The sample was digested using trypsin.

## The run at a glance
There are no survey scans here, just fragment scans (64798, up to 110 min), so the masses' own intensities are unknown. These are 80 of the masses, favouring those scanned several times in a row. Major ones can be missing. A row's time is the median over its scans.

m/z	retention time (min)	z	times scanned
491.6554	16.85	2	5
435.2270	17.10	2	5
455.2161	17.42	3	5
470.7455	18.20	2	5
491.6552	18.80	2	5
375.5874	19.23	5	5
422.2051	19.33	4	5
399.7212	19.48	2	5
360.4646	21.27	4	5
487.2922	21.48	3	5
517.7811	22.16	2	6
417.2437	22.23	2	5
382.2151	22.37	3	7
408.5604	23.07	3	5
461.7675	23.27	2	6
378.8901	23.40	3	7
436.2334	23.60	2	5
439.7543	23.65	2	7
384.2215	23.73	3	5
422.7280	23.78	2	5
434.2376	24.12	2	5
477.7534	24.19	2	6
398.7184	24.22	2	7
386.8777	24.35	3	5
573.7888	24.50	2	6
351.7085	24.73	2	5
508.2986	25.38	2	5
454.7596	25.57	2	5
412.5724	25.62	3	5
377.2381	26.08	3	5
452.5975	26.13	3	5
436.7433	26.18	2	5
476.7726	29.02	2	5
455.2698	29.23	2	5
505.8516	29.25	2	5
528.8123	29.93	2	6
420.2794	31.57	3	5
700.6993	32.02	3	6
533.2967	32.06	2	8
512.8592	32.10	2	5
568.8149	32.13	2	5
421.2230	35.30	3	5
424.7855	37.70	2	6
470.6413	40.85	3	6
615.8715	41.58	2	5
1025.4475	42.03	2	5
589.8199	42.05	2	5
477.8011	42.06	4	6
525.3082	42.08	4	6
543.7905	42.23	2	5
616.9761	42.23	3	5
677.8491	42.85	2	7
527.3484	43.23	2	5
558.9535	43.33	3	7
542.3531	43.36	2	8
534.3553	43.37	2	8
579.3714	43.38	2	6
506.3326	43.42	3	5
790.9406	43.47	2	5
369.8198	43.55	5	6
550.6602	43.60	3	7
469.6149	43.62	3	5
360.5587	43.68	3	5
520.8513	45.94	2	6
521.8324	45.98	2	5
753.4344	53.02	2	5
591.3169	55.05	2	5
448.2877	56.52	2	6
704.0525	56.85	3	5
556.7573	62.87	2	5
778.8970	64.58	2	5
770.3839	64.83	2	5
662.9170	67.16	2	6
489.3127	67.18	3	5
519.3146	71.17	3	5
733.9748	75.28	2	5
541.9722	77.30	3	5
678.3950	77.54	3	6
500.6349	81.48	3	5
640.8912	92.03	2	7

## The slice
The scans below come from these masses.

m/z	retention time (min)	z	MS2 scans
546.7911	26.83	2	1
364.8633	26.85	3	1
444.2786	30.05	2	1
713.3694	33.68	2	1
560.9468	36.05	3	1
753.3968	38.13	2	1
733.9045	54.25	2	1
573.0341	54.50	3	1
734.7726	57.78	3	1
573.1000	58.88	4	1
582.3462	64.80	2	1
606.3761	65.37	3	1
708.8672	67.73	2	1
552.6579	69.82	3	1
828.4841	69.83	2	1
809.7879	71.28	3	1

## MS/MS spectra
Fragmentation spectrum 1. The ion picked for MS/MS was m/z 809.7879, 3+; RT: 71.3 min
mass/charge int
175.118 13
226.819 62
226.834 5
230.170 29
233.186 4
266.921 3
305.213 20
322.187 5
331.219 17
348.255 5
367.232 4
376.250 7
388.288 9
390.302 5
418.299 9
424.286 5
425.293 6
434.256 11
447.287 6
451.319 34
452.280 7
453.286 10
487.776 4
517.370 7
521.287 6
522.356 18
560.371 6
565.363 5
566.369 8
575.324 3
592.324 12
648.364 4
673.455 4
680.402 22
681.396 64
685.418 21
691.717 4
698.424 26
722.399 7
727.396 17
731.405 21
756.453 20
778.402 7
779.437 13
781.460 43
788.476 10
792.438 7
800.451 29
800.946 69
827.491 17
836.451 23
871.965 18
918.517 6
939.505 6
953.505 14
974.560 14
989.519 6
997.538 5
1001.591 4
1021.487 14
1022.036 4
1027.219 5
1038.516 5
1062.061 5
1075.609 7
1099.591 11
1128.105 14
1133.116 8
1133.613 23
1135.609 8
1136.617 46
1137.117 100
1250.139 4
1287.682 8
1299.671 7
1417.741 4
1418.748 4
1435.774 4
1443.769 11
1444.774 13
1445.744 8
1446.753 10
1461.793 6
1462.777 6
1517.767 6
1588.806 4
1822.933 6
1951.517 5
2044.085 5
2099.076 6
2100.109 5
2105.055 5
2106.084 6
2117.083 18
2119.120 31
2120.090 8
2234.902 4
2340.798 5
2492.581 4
Fragment matches:
451.319  y1+
836.451  b9++
685.418  y3+
305.213  cleaved tag
756.453  y4+
871.965  b10++
522.356  y2+
827.491  y5+
727.396  b7++
953.505  b11++
1021.487  b6+
974.560  y6+
592.324  b3+
434.256  b1+
778.402  b4+
918.517  y10++
521.287  b2+
1435.774  b7-H2O+
Proposed peptide: (tmtpro)-ESAWNEK(tmtpro)FAAYAK(tmtpro)
ID confidence: very high

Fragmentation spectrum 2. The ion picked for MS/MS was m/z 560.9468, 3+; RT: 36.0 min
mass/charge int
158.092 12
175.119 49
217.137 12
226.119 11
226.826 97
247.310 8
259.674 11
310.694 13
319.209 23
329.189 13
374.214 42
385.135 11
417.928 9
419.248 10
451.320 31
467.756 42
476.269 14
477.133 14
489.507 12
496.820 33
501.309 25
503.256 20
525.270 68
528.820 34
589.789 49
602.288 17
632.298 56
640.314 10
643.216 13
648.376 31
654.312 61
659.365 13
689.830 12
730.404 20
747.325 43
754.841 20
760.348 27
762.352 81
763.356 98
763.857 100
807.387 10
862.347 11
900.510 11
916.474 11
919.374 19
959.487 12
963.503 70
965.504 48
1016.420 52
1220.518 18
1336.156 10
Fragment matches:
525.270  b7++
654.312  b9++
632.298  y5+
1016.420  y9+
175.119  y1+
589.789  b8++
747.325  y6+
374.214  y3+
467.756  b6++
648.376  b3-NH3+
501.309  b2-NH3+
503.256  y4+
919.374  y8+
1220.518  y11+
643.216  internal-PGDDEE
158.092  y1-NH3+
689.830  b10++
385.135  internal-PGDD
862.347  y7+
259.674  b2++
Proposed peptide: (tmtpro)-RGFPGDDEEAQR
ID confidence: very high

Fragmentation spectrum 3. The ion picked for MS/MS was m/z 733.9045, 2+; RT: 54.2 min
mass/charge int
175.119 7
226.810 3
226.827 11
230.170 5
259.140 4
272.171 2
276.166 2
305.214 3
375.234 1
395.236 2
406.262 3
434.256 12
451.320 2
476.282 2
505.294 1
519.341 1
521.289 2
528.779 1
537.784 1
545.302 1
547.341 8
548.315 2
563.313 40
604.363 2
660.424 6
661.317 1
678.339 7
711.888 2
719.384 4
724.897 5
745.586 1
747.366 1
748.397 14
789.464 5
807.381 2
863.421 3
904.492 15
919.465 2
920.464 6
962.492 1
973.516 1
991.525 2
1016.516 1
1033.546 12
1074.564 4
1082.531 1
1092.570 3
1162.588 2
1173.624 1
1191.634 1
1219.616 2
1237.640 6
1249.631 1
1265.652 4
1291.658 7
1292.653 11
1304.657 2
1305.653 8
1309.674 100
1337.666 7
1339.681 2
Fragment matches:
563.313  y5+
904.492  b5+
434.256  b1+
1033.546  y9+
547.341  b2+
678.339  y6+
175.119  y1+
660.424  b3+
920.464  y8+
724.897  p-H2O++
789.464  b4+
1074.564  b7-H2O+
259.140  y2-NH3+
1092.570  b7+
406.262  a1+
305.214  cleaved tag
807.381  y7+
991.525  b6+
276.166  y2+
476.282  y4+
545.302  y5-H2O+
973.516  b6-H2O+
1016.516  y9-NH3+
519.341  a2+
661.317  y6-NH3+
1191.634  b8+
375.234  y3+
1173.624  b8-H2O+
Proposed peptide: (tmtpro)-EILQ(deam)DSTVTR
ID confidence: very high

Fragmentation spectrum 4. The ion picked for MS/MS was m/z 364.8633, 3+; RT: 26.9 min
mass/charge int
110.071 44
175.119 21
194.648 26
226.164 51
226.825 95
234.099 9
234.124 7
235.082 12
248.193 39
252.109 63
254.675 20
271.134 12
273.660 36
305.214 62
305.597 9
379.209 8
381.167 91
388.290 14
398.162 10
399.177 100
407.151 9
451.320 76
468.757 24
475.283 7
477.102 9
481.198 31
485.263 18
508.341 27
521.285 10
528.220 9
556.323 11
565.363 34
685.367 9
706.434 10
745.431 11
Fragment matches:
399.177  b3+
381.167  b3-H2O+
451.320  y1+
252.109  b2+
305.214  cleaved tag
226.164  y1++
110.071  imm. H
565.363  y3+
508.341  y2+
254.675  y2++
235.082  b2-NH3+
234.099  b2-H2O+
528.220  b4+
Proposed peptide: HNFEGGK(tmtpro)
ID confidence: high

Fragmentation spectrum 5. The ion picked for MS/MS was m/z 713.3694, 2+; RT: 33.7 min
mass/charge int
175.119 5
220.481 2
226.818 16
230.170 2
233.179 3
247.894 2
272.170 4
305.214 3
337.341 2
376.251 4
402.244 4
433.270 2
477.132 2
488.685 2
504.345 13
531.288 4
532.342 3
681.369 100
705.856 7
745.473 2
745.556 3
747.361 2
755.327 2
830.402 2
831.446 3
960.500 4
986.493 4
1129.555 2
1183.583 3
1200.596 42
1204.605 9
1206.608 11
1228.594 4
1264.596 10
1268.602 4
Fragment matches:
681.369  p-CH4SO++
504.345  a3+
175.119  y1+
376.251  b1+
531.288  y4+
986.493  y9-CH4SO+
402.244  y3+
960.500  b7-CH4SO+
532.342  b3+
831.446  b6-CH4SO+
305.214  cleaved tag
747.361  y6+
433.270  b2+
830.402  y7-CH4SO+
Proposed peptide: (tmtpro)-AGVM(ox)SEEQVR
ID confidence: high

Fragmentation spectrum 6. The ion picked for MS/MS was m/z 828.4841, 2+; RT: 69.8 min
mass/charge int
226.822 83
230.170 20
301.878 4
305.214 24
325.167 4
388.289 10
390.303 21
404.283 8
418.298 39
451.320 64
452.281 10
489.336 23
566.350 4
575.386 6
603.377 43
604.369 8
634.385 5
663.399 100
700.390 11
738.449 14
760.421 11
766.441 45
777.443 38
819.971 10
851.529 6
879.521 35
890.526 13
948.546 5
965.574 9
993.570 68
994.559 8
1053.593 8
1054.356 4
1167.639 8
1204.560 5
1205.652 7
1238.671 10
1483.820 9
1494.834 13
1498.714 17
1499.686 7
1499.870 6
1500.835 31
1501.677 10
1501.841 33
Fragment matches:
663.399  y3+
993.570  b6+
451.320  y1+
766.441  b4+
603.377  b3+
418.298  b1+
777.443  y4+
879.521  b5+
305.214  cleaved tag
489.336  b2+
390.303  a1+
738.449  a4+
890.526  y5+
760.421  y4-NH3+
1238.671  y8+
819.971  p-NH3++
965.574  a6+
1167.639  y7+
1053.593  y6+
1205.652  b8+
851.529  a5+
575.386  a3+
566.350  y2+
Proposed peptide: (tmtpro)-LANYLNPDK(tmtpro)
ID confidence: very high

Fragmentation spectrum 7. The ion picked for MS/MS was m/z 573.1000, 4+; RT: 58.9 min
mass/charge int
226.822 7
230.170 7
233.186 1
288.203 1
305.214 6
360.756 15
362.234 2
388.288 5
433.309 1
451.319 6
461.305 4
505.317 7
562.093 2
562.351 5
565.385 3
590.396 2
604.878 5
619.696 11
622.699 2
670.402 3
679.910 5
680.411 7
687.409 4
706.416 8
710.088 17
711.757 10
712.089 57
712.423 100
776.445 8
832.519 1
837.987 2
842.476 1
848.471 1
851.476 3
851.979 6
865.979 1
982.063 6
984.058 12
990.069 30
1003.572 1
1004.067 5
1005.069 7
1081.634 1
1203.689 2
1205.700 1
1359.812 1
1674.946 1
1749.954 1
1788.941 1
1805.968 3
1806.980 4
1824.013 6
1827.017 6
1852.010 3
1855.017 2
Fragment matches:
360.756  y3++
776.445  b5+
505.317  y7+++
451.319  y1+
305.214  cleaved tag
604.878  b6++
562.351  b3+
461.305  b2+
670.402  b7++
590.396  y2-NH3+
362.234  b1+
433.309  a2+
1081.634  y6+
832.519  y4-NH3+
Proposed peptide: (tmtpro)-GVTVDK(tmtpro)MTELRK(tmtpro)
ID confidence: very high

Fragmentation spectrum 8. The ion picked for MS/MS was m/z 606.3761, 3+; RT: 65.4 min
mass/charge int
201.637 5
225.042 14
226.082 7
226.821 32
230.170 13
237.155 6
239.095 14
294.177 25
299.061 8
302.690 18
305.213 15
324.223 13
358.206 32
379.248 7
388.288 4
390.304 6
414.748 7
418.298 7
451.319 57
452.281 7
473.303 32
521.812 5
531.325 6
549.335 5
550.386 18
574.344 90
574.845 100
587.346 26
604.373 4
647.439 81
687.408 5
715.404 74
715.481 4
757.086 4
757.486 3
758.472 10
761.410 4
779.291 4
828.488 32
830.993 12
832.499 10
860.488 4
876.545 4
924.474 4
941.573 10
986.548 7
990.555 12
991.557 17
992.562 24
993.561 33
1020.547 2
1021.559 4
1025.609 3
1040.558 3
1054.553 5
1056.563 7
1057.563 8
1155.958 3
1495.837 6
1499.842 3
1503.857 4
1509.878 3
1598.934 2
Fragment matches:
647.439  y3+
715.404  b4+
451.319  y1+
828.488  b5+
473.303  b2+
587.346  b3+
550.386  y2+
305.213  cleaved tag
324.223  y3++
758.472  y4-NH3+
941.573  b6+
687.408  a4+
876.545  y5+
757.486  y4-H2O+
Proposed peptide: (tmtpro)-PANQLLTQPVK(tmtpro)
ID confidence: very high

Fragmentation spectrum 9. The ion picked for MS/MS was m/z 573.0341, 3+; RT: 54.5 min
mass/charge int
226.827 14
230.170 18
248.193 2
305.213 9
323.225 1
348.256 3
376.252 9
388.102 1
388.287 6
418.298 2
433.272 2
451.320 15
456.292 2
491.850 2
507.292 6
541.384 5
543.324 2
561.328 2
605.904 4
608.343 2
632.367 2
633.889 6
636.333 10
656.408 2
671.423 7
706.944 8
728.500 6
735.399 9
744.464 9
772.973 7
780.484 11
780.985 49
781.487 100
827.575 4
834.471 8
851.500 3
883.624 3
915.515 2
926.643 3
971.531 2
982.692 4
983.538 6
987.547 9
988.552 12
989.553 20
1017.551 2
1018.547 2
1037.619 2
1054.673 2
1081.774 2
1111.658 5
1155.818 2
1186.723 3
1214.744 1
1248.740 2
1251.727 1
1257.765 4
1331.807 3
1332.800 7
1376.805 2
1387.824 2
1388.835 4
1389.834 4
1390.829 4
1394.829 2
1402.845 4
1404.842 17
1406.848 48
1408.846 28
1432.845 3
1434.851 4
Fragment matches:
451.320  y1+
636.333  b3+
735.399  b4+
305.213  cleaved tag
376.252  b1+
834.471  b5+
671.423  y6++
507.292  b2+
633.889  b6++
541.384  y4++
605.904  y5++
982.692  y3+
883.624  y2+
348.256  a1+
491.850  y3++
608.343  a3+
Proposed peptide: (tmtpro)-AMEVVK(tmtpro)K(tmtpro)
ID confidence: very high

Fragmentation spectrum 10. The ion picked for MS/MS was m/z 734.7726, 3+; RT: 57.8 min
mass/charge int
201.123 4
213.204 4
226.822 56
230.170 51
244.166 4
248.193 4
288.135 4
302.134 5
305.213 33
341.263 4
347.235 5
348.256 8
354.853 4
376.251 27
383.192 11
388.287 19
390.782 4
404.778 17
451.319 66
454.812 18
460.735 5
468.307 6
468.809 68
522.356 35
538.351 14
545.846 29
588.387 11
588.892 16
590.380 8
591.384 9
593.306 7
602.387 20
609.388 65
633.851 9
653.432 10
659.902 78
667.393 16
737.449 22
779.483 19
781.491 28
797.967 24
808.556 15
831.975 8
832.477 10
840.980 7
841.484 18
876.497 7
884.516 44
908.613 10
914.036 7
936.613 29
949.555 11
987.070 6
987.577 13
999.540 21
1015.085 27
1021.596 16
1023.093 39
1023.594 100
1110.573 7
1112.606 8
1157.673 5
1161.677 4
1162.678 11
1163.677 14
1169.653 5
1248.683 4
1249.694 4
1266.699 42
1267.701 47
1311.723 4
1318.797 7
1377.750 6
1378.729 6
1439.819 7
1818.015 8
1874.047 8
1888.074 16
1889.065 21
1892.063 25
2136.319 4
Fragment matches:
659.902  b7++
468.809  b3++
451.319  y1+
609.388  y3+
1267.701  y9+ 13C
884.516  y5+
1266.699  y9+
522.356  y2+
305.213  cleaved tag
545.846  b5++
936.613  b3+
376.251  b1+
737.449  y4+
999.540  y6+
602.387  b6++
404.778  b2++
808.556  b2+
383.192  internal-PGLD
908.613  a3+
832.477  b10-H2O++ 13C
591.384  y3-H2O+
633.851  y9++
831.975  b10-H2O++
348.256  a1+
840.980  b10++
914.036  y11++
1318.797  b7+
876.497  b11++
1169.653  y8+
1249.694  y9-H2O+ 13C
1248.683  y9-H2O+
Proposed peptide: (tmtpro)-AK(tmtpro)QPGLDFQSAK(tmtpro)
ID confidence: very high

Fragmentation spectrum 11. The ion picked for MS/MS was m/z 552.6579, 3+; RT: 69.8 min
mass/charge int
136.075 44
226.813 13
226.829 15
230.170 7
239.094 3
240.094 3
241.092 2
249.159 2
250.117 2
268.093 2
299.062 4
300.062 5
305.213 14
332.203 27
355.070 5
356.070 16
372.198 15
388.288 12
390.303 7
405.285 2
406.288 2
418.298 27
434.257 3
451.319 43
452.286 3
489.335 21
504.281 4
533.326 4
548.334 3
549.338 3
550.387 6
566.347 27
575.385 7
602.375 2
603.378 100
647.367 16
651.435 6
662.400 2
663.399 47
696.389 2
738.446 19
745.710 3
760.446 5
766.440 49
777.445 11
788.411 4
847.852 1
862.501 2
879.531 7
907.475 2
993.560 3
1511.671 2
Same neutral mass as scan 6, at another charge and at about the same time. The peaks in common include scan 6's b3+, b4+, b5+, b6+, y1+, y2+, y3+ and y4+.
Fragment matches:
603.378  b3+
766.440  b4+
663.399  y3+
136.075  imm. Y
451.319  y1+
332.203  y3++
566.347  y2+
418.298  b1+
489.335  b2+
738.446  a4+
305.213  cleaved tag
777.445  y4+
879.531  b5+
390.303  a1+
575.385  a3+
993.560  b6+
548.334  y2-H2O+
862.501  b5-NH3+
Proposed peptide: (tmtpro)-LANYLNPDK(tmtpro)
ID confidence: very high

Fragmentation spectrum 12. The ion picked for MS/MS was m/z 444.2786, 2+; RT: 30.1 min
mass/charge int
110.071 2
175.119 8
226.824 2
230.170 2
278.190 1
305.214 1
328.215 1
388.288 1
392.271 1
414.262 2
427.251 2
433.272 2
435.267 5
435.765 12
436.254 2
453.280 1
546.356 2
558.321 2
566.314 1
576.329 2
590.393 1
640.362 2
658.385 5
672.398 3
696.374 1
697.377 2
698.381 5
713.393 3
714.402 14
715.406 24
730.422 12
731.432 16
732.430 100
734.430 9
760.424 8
Fragment matches: nothing assigned
Proposed peptide: unassigned

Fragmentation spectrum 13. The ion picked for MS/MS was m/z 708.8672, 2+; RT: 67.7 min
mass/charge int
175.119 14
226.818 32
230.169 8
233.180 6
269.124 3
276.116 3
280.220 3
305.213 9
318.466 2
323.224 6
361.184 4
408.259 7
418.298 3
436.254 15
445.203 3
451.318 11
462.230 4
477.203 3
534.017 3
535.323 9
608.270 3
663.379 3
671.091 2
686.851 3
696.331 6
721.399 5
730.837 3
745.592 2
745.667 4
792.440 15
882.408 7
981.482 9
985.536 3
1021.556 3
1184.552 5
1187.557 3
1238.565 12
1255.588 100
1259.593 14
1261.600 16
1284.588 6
Fragment matches:
436.254  b1+
792.440  b4+
175.119  y1+
535.323  b2+
981.482  y8+
305.213  cleaved tag
882.408  y7+
408.259  a1+
696.331  y6+
721.399  b3+
361.184  y3+
462.230  y4+
608.270  y5-NH3+
445.203  y4-NH3+
Proposed peptide: (tmtpro)-MVWAYTGER
ID confidence: very high

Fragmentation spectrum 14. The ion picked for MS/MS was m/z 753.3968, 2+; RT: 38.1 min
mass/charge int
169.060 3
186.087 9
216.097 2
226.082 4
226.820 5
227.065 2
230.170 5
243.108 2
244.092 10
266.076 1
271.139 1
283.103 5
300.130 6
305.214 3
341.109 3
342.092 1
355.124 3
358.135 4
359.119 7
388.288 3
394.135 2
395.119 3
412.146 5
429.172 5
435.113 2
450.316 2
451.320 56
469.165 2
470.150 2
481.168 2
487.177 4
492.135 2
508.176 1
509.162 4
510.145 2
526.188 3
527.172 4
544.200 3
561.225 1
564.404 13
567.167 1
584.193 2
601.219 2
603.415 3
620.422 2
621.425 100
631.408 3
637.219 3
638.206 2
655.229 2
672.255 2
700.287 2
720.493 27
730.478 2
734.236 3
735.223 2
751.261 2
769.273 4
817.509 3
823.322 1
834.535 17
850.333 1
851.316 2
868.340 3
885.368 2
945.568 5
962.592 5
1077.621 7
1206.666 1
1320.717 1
Fragment matches:
621.425  y3+
451.320  y1+
720.493  y4+
834.535  y5+
564.404  y2+
244.092  internal-NE
186.087  b2+
359.119  internal-NED
1077.621  y7+
300.130  b3+
945.568  y6-NH3+
429.172  b4+
412.146  b4-NH3+
283.103  b3-NH3+
962.592  y6+
226.082  internal-NE-H2O
358.135  internal-DQN
769.273  b7-NH3+
527.172  b5-NH3+
487.177  internal-QNED
305.214  cleaved tag
544.200  b5+
526.188  b5-H2O+
868.340  b8-NH3+
341.109  internal-NED-H2O
169.060  b2-NH3+
603.415  y3-H2O+
817.509  y5-NH3+
655.229  b6-NH3+
243.108  internal-QN
672.255  b6+
216.097  internal-NE-CO
885.368  b8+
1206.666  y8+
1320.717  y9+
271.139  internal-NVG
Proposed peptide: GQNEDQNVGIK(tmtpro)
ID confidence: very high

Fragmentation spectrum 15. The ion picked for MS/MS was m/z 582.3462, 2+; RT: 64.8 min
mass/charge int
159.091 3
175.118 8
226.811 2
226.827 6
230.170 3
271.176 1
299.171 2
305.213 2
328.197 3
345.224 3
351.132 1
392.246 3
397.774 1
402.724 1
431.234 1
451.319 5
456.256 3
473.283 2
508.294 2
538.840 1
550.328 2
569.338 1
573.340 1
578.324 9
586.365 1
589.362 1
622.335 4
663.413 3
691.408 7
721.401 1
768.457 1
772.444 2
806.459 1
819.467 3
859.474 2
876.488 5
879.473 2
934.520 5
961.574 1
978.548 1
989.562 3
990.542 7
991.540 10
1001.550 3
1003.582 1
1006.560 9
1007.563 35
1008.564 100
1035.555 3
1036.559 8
Fragment matches:
578.324  b2+
175.118  y1+
691.408  b3+
876.488  b5+
392.246  b1+
328.197  y3-NH3+
819.467  b4+
159.091  imm. W
345.224  y3+
663.413  a3+
456.256  y4-NH3+
989.562  b6+
772.444  y6+
305.213  cleaved tag
473.283  y4+
550.328  a2+
299.171  internal-IQG
586.365  y5+
573.340  p-H2O++
271.176  y2-NH3+
569.338  y5-NH3+
961.574  a6+
Proposed peptide: (tmtpro)-SWIQGIR
ID confidence: high

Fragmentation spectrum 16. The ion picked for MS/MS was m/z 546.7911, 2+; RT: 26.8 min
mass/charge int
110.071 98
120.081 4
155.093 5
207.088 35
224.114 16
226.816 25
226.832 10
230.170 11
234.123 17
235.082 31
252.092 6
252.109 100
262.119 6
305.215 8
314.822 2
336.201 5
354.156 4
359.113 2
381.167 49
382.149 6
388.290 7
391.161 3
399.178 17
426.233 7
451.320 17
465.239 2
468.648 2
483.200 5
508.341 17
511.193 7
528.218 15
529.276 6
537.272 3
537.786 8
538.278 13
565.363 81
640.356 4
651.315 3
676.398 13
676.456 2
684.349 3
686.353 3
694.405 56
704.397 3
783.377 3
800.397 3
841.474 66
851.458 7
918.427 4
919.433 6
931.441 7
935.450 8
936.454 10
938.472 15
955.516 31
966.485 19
Same neutral mass as scan 4, at another charge and at about the same time. Recurring here: that scan's b2+, b3+, b4+, y1+, y2+ and y3+.
Fragment matches:
252.109  b2+
110.071  imm. H
565.363  y3+
841.474  y5+
694.405  y4+
381.167  b3-H2O+
955.516  y6+
235.082  b2-NH3+
399.178  b3+
234.123  internal-NF-CO
508.341  y2+
451.320  y1+
224.114  a2+
528.218  b4+
676.398  y4-H2O+
538.278  p-NH3++
537.786  p-H2O++
305.215  cleaved tag
511.193  b4-NH3+
262.119  internal-NF
382.149  b3-NH3+
120.081  imm. F
391.161  internal-NFE
Proposed peptide: HNFEGGK(tmtpro)
ID confidence: very high

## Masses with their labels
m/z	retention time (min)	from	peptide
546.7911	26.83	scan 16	HNFEGGK(tmtpro)
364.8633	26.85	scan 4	HNFEGGK(tmtpro)
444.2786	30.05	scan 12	unknown
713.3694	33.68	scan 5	(tmtpro)-AGVM(ox)SEEQVR
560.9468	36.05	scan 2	(tmtpro)-RGFPGDDEEAQR
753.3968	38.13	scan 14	GQNEDQNVGIK(tmtpro)
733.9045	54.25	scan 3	(tmtpro)-EILQ(deam)DSTVTR
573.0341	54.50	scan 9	(tmtpro)-AMEVVK(tmtpro)K(tmtpro)
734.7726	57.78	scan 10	(tmtpro)-AK(tmtpro)QPGLDFQSAK(tmtpro)
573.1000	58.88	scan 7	(tmtpro)-GVTVDK(tmtpro)MTELRK(tmtpro)
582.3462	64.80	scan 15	(tmtpro)-SWIQGIR
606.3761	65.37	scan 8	(tmtpro)-PANQLLTQPVK(tmtpro)
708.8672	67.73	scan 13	(tmtpro)-MVWAYTGER
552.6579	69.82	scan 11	(tmtpro)-LANYLNPDK(tmtpro)
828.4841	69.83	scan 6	(tmtpro)-LANYLNPDK(tmtpro)
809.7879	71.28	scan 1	(tmtpro)-ESAWNEK(tmtpro)FAAYAK(tmtpro)